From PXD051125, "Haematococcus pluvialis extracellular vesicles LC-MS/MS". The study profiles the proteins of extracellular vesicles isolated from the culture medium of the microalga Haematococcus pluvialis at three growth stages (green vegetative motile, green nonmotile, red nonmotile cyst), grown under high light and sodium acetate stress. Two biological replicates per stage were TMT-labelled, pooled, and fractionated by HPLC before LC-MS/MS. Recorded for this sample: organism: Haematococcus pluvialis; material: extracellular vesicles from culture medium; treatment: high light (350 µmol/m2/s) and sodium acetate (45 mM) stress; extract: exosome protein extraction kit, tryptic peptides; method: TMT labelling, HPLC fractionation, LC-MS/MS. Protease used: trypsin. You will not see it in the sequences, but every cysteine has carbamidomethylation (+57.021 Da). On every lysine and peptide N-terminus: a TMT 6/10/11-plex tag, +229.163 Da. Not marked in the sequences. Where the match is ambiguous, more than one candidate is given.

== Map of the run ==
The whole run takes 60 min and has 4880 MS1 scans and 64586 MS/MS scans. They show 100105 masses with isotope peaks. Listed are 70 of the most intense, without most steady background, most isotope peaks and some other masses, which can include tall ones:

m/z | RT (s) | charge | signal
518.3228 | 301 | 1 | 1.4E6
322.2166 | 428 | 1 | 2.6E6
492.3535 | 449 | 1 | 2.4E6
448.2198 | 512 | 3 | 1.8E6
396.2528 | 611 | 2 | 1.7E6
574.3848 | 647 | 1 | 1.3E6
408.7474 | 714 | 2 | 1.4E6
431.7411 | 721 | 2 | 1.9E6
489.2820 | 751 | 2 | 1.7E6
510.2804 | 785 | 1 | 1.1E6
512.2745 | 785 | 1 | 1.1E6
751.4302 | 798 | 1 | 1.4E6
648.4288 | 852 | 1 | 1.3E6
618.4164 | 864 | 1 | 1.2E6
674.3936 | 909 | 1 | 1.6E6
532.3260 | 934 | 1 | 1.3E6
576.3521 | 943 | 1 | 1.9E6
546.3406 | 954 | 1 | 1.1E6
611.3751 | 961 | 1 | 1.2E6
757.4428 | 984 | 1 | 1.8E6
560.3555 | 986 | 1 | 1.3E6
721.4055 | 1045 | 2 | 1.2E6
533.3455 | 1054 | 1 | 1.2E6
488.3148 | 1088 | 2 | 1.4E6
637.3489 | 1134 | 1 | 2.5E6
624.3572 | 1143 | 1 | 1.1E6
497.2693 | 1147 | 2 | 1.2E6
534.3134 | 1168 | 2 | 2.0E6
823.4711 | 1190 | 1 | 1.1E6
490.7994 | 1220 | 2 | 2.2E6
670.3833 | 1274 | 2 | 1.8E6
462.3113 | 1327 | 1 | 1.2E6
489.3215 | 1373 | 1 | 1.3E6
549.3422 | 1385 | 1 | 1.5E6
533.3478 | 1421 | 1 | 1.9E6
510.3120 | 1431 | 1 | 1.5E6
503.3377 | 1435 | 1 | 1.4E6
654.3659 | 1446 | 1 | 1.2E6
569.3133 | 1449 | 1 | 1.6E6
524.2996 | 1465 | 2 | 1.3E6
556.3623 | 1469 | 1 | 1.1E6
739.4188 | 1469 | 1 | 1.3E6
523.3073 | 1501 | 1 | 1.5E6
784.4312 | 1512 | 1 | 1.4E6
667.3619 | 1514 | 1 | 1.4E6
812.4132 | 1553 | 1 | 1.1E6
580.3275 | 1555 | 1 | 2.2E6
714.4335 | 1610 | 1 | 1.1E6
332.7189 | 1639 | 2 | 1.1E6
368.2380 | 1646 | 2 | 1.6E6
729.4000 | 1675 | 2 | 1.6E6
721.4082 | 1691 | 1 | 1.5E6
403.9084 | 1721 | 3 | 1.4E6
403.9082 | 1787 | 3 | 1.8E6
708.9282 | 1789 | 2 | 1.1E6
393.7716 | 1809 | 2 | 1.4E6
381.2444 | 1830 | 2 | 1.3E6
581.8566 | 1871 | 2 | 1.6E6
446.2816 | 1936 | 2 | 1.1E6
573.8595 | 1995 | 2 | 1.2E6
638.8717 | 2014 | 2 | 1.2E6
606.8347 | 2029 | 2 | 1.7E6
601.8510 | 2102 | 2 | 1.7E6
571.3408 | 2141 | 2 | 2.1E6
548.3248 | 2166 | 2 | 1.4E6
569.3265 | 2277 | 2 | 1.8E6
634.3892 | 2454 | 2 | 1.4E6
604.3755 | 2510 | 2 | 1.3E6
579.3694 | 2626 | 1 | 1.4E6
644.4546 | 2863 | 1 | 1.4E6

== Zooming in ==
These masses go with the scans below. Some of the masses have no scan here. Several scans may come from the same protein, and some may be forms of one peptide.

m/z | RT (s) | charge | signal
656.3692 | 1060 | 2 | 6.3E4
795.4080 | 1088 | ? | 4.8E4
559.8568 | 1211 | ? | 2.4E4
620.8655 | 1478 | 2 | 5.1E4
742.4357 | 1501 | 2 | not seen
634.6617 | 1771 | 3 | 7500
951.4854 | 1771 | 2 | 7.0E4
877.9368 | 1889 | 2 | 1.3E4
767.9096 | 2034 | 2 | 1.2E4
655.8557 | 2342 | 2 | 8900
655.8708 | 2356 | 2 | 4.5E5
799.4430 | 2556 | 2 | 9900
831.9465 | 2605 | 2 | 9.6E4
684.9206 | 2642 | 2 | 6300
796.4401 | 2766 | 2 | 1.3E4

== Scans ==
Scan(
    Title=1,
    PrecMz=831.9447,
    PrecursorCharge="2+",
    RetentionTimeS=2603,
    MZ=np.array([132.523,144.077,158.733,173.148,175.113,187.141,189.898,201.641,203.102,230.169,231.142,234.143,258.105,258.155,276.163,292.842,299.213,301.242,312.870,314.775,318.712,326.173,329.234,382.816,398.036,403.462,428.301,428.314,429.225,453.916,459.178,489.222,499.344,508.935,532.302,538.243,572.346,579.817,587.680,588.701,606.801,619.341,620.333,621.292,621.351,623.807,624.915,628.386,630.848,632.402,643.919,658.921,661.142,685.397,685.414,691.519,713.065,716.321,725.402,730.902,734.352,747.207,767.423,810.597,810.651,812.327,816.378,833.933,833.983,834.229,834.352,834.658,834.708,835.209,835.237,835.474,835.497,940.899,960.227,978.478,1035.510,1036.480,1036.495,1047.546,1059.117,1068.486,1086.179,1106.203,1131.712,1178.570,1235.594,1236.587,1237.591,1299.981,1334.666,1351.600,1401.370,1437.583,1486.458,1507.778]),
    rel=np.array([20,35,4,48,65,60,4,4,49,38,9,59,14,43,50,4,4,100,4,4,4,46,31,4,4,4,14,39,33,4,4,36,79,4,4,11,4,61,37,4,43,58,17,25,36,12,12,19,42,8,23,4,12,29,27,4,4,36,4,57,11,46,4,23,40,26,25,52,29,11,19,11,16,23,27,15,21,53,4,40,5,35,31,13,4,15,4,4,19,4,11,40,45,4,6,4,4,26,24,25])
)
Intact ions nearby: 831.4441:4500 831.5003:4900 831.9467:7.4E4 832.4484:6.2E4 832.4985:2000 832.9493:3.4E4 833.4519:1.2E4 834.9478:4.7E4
Best match: VVAEGFPDLTETR, probability 99%
Source protein: Uncharacterized protein (HaLaN_13551, A0A699ZDF9, Haematococcus lacustris)
Matched peaks:
276.163: y2 +TR
619.341: y5 +LTE
978.478: y8 +FPD
1035.510: y9 +G
1235.594: y11 +AE
1334.666: y12 +V
329.234: b1 +V
428.301: b2 +V
499.344: b3 +A
628.386: b4 +E
685.414: b5 +G
258.155: y2-H2O
489.222: y4-NH3
301.242: a1
326.173: int PDL
230.169: intact tag

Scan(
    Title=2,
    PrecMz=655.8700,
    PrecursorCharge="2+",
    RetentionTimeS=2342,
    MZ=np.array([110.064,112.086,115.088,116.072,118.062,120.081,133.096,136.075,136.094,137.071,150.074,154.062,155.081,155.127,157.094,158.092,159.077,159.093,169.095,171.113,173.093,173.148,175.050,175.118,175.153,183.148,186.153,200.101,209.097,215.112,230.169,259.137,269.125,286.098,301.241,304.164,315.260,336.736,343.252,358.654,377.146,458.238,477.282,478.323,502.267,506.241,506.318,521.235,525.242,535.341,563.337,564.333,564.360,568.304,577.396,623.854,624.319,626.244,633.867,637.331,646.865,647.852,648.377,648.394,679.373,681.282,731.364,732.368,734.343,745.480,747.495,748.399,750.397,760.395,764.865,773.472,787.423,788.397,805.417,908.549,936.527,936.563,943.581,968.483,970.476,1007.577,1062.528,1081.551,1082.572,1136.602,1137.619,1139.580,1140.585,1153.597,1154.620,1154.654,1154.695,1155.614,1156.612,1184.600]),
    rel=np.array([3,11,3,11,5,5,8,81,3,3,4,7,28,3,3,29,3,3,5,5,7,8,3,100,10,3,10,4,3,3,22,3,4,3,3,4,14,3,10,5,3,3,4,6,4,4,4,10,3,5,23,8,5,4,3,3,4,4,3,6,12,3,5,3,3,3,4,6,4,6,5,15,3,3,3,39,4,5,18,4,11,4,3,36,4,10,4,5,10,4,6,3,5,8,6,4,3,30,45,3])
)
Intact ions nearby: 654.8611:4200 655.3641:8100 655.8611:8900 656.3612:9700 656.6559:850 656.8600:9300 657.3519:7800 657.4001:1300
Best match: LYGPLYAER, probability 99%
Source protein: Nucleosome assembly protein (HaLaN_06268, A0A699Z5Z9, Haematococcus lacustris)
Matched peaks:
175.118: y1 +R
304.164: y2 +E
748.399: y6
805.417: y7 +G
968.483: y8 +Y
343.252: b1 +L
506.318: b2 +Y
563.337: b3 +G
773.472: b5 +PL
936.527: b6 +Y
1007.577: b7 +A
1136.602: b8 +E
158.092: y1-NH3
521.235: y4-NH3
731.364: y6-NH3
787.423: y7-H2O
788.397: y7-NH3
315.260: a1
478.323: a2
535.341: a3
745.480: a5
646.865: precursor-H2O^2+
155.081: int GP
112.086: imm R-NH3
136.075: imm Y
230.169: intact tag

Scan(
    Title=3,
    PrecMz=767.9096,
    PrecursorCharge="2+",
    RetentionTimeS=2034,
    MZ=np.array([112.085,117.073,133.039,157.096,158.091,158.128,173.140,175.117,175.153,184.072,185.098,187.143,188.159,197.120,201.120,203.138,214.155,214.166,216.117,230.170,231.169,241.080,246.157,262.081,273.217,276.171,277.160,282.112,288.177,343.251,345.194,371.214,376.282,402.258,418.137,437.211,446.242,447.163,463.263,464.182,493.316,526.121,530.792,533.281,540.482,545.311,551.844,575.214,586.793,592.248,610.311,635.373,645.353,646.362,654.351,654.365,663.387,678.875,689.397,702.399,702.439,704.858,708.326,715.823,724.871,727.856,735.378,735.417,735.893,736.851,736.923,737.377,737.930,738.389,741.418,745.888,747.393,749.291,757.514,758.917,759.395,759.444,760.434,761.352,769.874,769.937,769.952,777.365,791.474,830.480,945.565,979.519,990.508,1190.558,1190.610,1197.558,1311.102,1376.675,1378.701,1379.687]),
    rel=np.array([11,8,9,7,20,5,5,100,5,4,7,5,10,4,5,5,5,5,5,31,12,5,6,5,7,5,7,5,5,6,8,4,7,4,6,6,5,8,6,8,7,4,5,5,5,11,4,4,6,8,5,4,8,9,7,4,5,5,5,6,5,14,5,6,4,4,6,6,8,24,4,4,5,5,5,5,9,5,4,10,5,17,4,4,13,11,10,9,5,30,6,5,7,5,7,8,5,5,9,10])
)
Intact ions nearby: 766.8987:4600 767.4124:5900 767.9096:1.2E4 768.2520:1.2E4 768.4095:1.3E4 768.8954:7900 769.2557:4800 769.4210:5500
Best match: DTVTLALQCER, probability 99%
Source protein: WD_REPEATS_REGION domain-containing protein (HaLaN_29566, A0A6A0ADA0, Haematococcus lacustris)
Matched peaks:
175.117: y1 +R
592.248: y4 +QCE
990.508: y8
1190.610: y10 +TV
345.194: b1 +D
446.242: b2 +T
545.311: b3 +V
646.362: b4 +T
759.444: b5 +L
830.480: b6 +A
158.091: y1-NH3
447.163: y3-NH3
575.214: y4-NH3
758.917: precursor-H2O^2+
759.395: precursor-NH3^2+
418.137: int QCE
230.170: intact tag

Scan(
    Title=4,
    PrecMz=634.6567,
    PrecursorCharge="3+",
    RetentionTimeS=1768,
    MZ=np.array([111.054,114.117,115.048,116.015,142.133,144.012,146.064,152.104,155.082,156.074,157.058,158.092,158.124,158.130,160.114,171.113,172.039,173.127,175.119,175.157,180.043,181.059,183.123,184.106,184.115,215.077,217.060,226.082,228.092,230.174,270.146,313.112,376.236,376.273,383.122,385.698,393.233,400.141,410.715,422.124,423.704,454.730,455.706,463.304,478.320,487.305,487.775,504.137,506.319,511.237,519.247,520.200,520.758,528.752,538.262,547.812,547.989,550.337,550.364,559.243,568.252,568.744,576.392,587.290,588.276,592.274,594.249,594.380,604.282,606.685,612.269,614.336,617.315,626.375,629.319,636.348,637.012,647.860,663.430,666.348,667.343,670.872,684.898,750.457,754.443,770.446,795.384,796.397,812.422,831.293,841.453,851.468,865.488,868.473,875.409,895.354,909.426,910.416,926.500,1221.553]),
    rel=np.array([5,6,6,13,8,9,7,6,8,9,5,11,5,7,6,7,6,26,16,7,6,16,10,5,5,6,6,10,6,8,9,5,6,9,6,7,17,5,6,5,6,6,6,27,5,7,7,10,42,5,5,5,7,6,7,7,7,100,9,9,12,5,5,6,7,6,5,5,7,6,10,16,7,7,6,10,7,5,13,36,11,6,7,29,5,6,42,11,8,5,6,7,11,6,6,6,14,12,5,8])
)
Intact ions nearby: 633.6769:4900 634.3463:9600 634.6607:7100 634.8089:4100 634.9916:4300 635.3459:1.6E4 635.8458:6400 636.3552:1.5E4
Best match: YICENQDSISSK, probability 99%
Source protein: Albumin (ALB, P02768, Homo sapiens), a common contaminant
Matched peaks:
376.273: y1 +K
463.304: y2 +S
550.337: y3 +S
663.430: y4 +I
750.457: y5 +S
865.488: y6 +D
393.233: b1 +Y
506.319: b2 +I
666.348: b3 +C
795.384: b4 +E
909.426: b5 +N
1221.553: b8-H2O
478.320: a2

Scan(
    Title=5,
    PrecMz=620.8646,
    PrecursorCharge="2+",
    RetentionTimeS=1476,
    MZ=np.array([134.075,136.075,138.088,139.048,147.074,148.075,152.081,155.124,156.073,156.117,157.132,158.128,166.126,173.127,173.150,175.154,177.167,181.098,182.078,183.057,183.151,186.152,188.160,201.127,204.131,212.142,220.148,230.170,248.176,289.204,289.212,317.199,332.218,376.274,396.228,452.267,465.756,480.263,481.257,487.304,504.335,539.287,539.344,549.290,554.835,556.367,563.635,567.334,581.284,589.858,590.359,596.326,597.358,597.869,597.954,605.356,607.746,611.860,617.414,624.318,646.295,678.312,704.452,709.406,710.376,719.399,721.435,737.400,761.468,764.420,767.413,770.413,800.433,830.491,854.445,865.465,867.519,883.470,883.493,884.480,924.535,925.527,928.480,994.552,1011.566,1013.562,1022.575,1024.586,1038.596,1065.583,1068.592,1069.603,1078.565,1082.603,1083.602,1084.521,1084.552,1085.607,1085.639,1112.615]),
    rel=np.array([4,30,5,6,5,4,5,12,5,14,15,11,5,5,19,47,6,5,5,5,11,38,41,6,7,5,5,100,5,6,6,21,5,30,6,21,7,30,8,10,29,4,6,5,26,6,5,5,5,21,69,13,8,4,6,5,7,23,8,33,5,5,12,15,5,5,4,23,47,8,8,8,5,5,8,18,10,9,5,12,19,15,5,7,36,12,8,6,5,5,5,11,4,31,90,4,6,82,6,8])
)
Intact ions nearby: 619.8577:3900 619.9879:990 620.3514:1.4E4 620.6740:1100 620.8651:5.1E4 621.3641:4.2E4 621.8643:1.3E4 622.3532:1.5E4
Best match: SYGSIQK, probability 99%
Source protein: Uncharacterized protein (HaLaN_01902, A0A699YCK5, Haematococcus lacustris)
Matched peaks:
376.274: y1 +K
504.335: y2 +Q
617.414: y3 +I
704.452: y4 +S
761.468: y5 +G
924.535: y6 +Y
317.199: b1 +S
480.263: b2 +Y
624.318: b4 +GS
737.400: b5 +I
865.465: b6 +Q
487.304: y2-NH3
719.399: b5-H2O
289.204: a1
452.267: a2
596.326: a4
709.406: a5
611.860: precursor-H2O^2+
136.075: imm Y
230.170: intact tag

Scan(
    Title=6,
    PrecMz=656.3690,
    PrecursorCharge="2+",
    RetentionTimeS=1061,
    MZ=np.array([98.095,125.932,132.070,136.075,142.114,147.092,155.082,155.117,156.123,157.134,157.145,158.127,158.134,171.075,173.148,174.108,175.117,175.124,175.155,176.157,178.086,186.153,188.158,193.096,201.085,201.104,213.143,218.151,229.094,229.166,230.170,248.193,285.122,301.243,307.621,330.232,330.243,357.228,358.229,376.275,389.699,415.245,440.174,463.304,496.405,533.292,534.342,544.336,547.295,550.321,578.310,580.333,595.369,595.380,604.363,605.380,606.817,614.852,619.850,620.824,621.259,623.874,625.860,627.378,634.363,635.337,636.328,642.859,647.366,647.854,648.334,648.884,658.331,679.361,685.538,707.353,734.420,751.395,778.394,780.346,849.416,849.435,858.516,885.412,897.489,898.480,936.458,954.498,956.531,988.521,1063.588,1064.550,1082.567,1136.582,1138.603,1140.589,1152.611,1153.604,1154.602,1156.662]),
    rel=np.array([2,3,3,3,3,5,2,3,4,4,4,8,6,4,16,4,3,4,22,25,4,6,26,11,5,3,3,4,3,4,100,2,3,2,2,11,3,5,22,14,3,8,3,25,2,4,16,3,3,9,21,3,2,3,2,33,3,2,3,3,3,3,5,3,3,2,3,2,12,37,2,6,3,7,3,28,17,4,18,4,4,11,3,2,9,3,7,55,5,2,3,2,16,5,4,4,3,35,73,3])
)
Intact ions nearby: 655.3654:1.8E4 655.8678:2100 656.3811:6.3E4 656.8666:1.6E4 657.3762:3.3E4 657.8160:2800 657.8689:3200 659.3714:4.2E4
Best match: QGYEAASK, probability 99%
Source protein: Dehydrogenase/reductase SDR family member 12 (HaLaN_21466, A0A699ZW21, Haematococcus lacustris)
Matched peaks:
376.275: y1 +K
463.304: y2 +S
534.342: y3 +A
605.380: y4 +A
734.420: y5 +E
897.489: y6 +Y
954.498: y7 +G
358.229: b1 +Q
415.245: b2 +G
578.310: b3 +Y
707.353: b4 +E
778.394: b5 +A
849.435: b6 +A
936.458: b7 +S
330.232: a1
550.321: a3
679.361: a4
647.366: precursor-H2O^2+
647.854: precursor-NH3^2+
136.075: imm Y
230.170: intact tag

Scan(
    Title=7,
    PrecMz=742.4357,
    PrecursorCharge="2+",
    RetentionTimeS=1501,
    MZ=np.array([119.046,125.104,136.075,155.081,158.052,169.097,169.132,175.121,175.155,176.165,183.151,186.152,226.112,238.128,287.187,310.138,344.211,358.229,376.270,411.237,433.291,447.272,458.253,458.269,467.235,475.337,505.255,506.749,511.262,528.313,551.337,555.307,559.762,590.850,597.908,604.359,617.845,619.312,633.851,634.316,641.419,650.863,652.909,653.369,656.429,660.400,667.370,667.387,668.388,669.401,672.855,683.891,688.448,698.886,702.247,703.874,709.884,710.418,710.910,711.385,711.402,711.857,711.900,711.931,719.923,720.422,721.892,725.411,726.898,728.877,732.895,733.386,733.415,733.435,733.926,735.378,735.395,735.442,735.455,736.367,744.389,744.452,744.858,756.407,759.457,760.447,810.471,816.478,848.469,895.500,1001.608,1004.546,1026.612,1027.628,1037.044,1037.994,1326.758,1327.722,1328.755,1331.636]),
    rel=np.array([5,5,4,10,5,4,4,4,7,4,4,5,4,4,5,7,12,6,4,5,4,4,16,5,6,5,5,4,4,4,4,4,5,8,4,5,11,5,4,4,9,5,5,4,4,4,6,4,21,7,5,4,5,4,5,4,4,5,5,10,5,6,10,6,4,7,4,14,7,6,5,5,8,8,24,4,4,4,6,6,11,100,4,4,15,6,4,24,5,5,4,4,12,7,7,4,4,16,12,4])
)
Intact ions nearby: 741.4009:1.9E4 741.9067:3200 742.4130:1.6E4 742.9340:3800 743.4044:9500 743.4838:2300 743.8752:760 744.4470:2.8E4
Best match: GGNPLGPAGTGK, probability 99%
Source protein: Dynein heavy chain hydrolytic ATP-binding dynein motor region domain-containing protein (HaLaN_19537, A0A699ZHP1, Haematococcus lacustris)
Matched peaks:
376.270: y1 +K
433.291: y2 +G
759.457: y6
816.478: y7 +G
1026.612: y9 +PL
287.187: b1 +G
344.211: b2 +G
458.253: b3 +N
555.307: b4 +P
668.388: b5 +L
725.411: b6 +G
733.435: precursor-H2O^2+
733.926: precursor-NH3^2+

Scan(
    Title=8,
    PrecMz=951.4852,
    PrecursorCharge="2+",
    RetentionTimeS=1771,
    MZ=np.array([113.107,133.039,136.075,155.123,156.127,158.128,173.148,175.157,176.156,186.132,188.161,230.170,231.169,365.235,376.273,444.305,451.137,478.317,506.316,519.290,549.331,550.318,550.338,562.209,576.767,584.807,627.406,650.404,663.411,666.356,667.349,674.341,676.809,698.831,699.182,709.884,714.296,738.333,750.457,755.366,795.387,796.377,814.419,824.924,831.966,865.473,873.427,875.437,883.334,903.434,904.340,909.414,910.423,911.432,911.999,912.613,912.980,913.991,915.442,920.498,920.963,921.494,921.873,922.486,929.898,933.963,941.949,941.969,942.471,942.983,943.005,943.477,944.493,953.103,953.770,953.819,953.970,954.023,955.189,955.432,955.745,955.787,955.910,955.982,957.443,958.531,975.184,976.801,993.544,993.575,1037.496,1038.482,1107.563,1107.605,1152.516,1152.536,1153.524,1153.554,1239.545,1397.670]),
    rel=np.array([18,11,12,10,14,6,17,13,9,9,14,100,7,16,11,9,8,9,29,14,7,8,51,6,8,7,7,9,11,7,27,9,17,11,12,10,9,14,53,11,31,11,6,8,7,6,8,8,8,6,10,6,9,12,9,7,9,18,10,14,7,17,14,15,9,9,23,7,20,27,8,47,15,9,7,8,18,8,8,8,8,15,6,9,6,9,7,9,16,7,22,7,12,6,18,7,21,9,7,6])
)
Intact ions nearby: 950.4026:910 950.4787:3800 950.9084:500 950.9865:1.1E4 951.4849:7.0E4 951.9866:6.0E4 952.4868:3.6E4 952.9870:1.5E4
The same neutral mass as scan 4, in a different charge state and at about the same time. The peaks in common include that scan's b2, b3, b4, y1, y3, y5 and y6.
Best match: YICENQDSISSK, probability 99%
Source protein: Albumin (ALB, P02768, Homo sapiens), a common contaminant
Matched peaks:
376.273: y1 +K
550.338: y3 +SS
663.411: y4 +I
750.457: y5 +S
865.473: y6 +D
993.544: y7 +Q
1107.605: y8 +N
698.831: y10^2+ +CE
755.366: y11^2+ +I
506.316: b2 +YI
666.356: b3 +C
795.387: b4 +E
1037.496: b6 +NQ
1152.516: b7 +D
1239.545: b8 +S
365.235: a1
478.317: a2
942.471: precursor-H2O^2+
942.983: precursor-NH3^2+
136.075: imm Y
230.170: intact tag
943.477: precursor-NH3^2+ 13C
1153.524: b7 13C

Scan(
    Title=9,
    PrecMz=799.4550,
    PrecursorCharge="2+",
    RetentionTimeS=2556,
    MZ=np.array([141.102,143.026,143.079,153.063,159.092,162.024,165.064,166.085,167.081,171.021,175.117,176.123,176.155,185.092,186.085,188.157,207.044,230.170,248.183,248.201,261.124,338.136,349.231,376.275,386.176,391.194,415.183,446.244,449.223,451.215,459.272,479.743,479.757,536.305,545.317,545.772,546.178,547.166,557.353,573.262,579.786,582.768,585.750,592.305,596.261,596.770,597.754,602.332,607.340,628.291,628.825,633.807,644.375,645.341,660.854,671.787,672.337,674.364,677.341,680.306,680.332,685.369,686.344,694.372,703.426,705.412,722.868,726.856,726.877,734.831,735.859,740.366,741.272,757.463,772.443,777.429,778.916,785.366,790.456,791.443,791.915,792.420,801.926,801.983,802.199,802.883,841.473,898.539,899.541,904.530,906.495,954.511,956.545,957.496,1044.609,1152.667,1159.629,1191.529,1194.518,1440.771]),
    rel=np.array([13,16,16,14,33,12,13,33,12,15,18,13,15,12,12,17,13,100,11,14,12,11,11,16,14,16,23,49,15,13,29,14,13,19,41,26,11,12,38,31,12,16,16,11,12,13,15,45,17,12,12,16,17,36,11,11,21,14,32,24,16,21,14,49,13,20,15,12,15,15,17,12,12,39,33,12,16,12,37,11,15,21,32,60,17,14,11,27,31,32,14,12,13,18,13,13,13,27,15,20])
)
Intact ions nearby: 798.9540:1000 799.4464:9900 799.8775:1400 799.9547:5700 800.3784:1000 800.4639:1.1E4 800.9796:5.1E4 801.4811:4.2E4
Best match: TDVVLFSACK, probability 99%
Source protein: Golgi apparatus protein 1 (HaLaN_16706, A0A699ZJG9, Haematococcus lacustris)
Matched peaks:
376.275: y1 +K
536.305: y2 +C
607.340: y3 +A
694.372: y4 +S
1152.667: y8
446.244: b2 +TD
545.317: b3 +V
644.375: b4 +V
757.463: b5 +L
904.530: b6 +F
677.341: y4-NH3
230.170: intact tag

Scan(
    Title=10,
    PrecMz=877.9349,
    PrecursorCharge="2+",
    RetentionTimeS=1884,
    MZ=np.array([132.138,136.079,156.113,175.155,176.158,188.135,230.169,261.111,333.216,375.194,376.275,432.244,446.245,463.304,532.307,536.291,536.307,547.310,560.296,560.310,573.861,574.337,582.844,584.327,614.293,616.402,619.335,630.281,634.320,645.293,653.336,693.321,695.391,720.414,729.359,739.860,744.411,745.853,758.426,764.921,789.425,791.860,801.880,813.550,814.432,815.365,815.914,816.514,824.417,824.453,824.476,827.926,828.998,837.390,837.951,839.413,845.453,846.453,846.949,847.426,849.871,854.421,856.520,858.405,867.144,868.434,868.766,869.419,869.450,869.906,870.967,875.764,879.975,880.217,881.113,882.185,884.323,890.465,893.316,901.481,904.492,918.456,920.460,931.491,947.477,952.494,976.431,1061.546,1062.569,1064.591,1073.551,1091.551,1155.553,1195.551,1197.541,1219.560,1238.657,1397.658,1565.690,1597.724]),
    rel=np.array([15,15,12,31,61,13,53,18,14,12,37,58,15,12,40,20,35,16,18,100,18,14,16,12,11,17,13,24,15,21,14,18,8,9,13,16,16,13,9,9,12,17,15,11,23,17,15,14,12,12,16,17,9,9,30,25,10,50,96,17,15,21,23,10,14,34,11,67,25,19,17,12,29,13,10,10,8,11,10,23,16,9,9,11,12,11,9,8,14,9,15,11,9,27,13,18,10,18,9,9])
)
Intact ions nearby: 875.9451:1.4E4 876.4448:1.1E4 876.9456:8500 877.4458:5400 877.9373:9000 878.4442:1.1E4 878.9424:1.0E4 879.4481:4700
Best match: MAQPNFGEDCK, probability 98%
Source protein: Golgi apparatus protein 1 (HaLaN_16706, A0A699ZJG9, Haematococcus lacustris)
Matched peaks:
376.275: y1 +K
536.307: y2 +C
837.390: y5 +GED
1195.551: y8 +PNF
432.244: b2 +MA
560.310: b3 +Q
918.456: b6 +PNF
1219.560: b9 +GED
333.216: a1
532.307: a3
890.465: a6
869.419: precursor-NH3^2+
230.169: intact tag

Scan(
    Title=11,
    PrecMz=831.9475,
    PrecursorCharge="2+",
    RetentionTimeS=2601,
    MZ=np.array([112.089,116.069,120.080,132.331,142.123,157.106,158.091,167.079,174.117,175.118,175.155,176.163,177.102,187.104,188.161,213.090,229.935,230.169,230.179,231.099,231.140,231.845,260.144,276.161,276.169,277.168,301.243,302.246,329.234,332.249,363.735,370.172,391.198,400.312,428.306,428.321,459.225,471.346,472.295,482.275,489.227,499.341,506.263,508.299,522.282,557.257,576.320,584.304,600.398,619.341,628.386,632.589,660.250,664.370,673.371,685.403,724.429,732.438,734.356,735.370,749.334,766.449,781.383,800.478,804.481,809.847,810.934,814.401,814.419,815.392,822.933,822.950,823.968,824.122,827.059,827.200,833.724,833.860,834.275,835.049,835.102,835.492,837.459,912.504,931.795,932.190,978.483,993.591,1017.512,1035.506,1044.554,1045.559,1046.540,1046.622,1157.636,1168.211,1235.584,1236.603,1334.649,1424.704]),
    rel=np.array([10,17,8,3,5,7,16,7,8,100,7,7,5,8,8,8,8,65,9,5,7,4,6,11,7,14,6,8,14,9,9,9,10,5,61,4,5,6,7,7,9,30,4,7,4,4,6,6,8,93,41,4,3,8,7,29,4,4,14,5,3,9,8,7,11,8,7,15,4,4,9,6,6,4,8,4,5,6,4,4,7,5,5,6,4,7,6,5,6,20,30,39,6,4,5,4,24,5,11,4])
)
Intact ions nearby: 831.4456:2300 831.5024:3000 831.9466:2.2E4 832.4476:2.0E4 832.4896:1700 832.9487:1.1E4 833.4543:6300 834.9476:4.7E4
Same precursor as scan 1 and at about the same time. Recurring here: scan 1's b4, b5, y2, y5, y8, y9, y11 and y12.
Best match: VVAEGFPDLTETR, probability 99%
Source protein: Uncharacterized protein (HaLaN_13551, A0A699ZDF9, Haematococcus lacustris)
Matched peaks:
175.118: y1 +R
276.169: y2 +T
506.263: y4 +TE
619.341: y5 +L
734.356: y6 +D
978.483: y8 +FP
1035.506: y9 +G
1235.584: y11 +AE
1334.649: y12 +V
329.234: b1 +V
428.306: b2 +V
499.341: b3 +A
628.386: b4 +E
685.403: b5 +G
1044.554: b8 +FPD
1157.636: b9 +L
157.106: y1-H2O
158.091: y1-NH3
489.227: y4-NH3
814.401: y7-NH3
1017.512: y9-H2O
301.243: a1
400.312: a2
471.346: a3
822.950: precursor-H2O^2+
231.099: int TE
120.080: imm F
230.169: intact tag
1045.559: b8 13C

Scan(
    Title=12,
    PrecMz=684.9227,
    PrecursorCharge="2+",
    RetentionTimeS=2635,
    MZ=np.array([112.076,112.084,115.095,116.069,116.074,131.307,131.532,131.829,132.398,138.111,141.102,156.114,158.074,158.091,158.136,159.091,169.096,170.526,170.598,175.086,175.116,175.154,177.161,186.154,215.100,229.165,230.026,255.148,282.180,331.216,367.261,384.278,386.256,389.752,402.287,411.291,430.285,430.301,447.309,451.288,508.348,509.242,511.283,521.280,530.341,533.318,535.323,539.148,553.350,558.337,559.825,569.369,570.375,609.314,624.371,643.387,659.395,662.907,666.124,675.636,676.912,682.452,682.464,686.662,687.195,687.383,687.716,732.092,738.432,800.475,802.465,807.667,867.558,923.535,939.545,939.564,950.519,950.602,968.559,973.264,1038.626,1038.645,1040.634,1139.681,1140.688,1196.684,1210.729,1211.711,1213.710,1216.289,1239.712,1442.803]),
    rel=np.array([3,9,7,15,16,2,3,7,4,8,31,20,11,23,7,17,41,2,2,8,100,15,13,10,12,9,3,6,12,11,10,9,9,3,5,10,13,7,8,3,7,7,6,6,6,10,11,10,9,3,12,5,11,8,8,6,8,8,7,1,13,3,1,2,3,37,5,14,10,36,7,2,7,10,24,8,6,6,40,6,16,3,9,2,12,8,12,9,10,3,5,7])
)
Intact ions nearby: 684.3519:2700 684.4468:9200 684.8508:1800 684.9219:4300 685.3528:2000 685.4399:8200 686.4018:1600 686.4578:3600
Best match: TVQELPAILR, probability 99%
Source protein: Uncharacterized protein (HaLaN_01902, A0A699YCK5, Haematococcus lacustris)
Matched peaks:
175.116: y1 +R
569.369: y5
682.464: y6 +L
939.564: y8 +QE
1038.626: y9 +V
331.216: b1 +T
430.285: b2 +V
558.337: b3 +Q
687.383: b4 +E
800.475: b5 +L
968.559: b7 +PA
158.091: y1-NH3
402.287: a2
530.341: a3
659.395: a4
282.180: int LPA

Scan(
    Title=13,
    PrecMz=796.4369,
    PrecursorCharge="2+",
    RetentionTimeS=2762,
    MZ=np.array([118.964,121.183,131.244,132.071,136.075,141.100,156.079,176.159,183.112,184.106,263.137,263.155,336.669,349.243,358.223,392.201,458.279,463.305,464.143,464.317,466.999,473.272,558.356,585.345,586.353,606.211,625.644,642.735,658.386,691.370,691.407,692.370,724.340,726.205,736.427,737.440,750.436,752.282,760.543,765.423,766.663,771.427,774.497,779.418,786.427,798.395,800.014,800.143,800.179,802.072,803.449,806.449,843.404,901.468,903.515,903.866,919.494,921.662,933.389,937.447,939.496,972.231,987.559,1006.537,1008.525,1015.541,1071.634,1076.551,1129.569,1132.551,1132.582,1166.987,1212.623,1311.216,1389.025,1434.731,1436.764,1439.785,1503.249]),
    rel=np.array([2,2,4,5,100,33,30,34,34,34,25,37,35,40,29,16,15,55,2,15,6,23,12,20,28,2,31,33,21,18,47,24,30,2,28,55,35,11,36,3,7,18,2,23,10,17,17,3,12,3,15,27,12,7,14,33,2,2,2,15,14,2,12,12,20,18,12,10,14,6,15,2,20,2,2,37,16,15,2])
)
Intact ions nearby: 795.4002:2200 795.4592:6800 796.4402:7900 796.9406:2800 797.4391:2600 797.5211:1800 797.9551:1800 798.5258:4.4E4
Best match: GWLAEDLDSK, probability 98%
Source protein: Uncharacterized protein (HaLaN_16002, A0A699ZJW0, Haematococcus lacustris)
Matched peaks:
463.305: y2 +SK
691.407: y4 +LD
806.449: y5 +D
1006.537: y7 +AE
473.272: b2 +GW
586.353: b3 +L
786.427: b5 +AE
901.468: b6 +D
1129.569: b8 +LD
558.356: a3

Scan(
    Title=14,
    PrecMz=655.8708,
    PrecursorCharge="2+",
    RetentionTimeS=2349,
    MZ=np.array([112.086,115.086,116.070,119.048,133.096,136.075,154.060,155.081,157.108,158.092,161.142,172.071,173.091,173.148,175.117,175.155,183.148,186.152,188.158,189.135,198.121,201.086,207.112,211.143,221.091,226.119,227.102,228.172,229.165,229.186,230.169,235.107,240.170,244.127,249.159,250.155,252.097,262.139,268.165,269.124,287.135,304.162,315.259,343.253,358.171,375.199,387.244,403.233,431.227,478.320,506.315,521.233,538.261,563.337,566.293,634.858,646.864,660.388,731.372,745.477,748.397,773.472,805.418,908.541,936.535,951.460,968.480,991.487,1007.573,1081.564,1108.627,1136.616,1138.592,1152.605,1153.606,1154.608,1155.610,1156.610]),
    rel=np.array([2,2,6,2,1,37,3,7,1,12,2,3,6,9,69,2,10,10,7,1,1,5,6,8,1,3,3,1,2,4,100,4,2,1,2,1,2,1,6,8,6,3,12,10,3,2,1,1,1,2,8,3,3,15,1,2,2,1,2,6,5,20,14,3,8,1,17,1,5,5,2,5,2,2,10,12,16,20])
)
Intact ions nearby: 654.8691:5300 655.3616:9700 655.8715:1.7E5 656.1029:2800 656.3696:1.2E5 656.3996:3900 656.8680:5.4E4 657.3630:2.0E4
The same precursor as scan 2 and at about the same time. The peaks in common include scan 2's b6, b7, b8, y1, y2, y6, y7 and y8.
Best match: LYGPLYAER, probability 99%
Source protein: Nucleosome assembly protein (HaLaN_06268, A0A699Z5Z9, Haematococcus lacustris)
Matched peaks:
175.117: y1 +R
304.162: y2 +E
375.199: y3 +A
538.261: y4 +Y
748.397: y6 +PL
805.418: y7 +G
968.480: y8 +Y
343.253: b1 +L
506.315: b2 +Y
563.337: b3 +G
660.388: b4 +P
773.472: b5 +L
936.535: b6 +Y
1007.573: b7 +A
1136.616: b8 +E
157.108: y1-H2O
158.092: y1-NH3
287.135: y2-NH3
358.171: y3-NH3
521.233: y4-NH3
731.372: y6-NH3
951.460: y8-NH3
315.259: a1
478.320: a2
745.477: a5
908.541: a6
1108.627: a8
646.864: precursor-H2O^2+
155.081: int GP
173.091: int AE-CO
183.148: int PL-CO
201.086: int AE
207.112: int YA-CO
211.143: int PL
221.091: int YG
235.107: int YA
268.165: int GPL
431.227: int YGPL
112.086: imm R-NH3
136.075: imm Y
230.169: intact tag

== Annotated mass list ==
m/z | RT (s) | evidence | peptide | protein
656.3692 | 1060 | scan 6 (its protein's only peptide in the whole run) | QGYEAASK | Dehydrogenase/reductase SDR family member 12 (A0A699ZW21) (rests on one peptide)
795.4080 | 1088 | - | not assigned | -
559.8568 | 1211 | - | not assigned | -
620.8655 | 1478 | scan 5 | SYGSIQK | Uncharacterized protein (A0A699YCK5)
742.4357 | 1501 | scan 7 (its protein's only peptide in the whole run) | GGNPLGPAGTGK | Dynein heavy chain hydrolytic ATP-binding dynein motor region domain-containing protein (A0A699ZHP1) (rests on one peptide)
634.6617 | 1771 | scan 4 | YICENQDSISSK | ALB of Homo sapiens, a contaminant
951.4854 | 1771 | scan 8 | YICENQDSISSK | ALB of Homo sapiens, a contaminant
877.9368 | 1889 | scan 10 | MAQPNFGEDCK | Golgi apparatus protein 1 (A0A699ZJG9)
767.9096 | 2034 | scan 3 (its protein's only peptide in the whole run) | DTVTLALQCER | WD_REPEATS_REGION domain-containing protein (A0A6A0ADA0) (rests on one peptide)
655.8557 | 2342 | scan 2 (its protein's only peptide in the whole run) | LYGPLYAER | Nucleosome assembly protein (A0A699Z5Z9) (rests on one peptide)
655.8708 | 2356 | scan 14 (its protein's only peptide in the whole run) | LYGPLYAER | Nucleosome assembly protein (A0A699Z5Z9) (rests on one peptide)
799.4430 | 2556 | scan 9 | TDVVLFSACK | Golgi apparatus protein 1 (A0A699ZJG9)
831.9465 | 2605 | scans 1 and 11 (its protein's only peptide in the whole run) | VVAEGFPDLTETR | Uncharacterized protein (A0A699ZDF9) (rests on one peptide)
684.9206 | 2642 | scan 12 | TVQELPAILR | Uncharacterized protein (A0A699YCK5)
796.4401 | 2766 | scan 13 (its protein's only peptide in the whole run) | GWLAEDLDSK | Uncharacterized protein (A0A699ZJW0) (rests on one peptide)

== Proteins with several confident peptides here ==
- Scans 5 and 12: 2 peptides of Uncharacterized protein (HaLaN_01902, A0A699YCK5, Haematococcus lacustris). These scans cover residues 56-65 and 209-215 of its 383 residues.
- Scans 9 and 10: 2 peptides of Golgi apparatus protein 1 (HaLaN_16706, A0A699ZJG9, Haematococcus lacustris). These scans cover residues 173-182 and 630-640 of its 866 residues.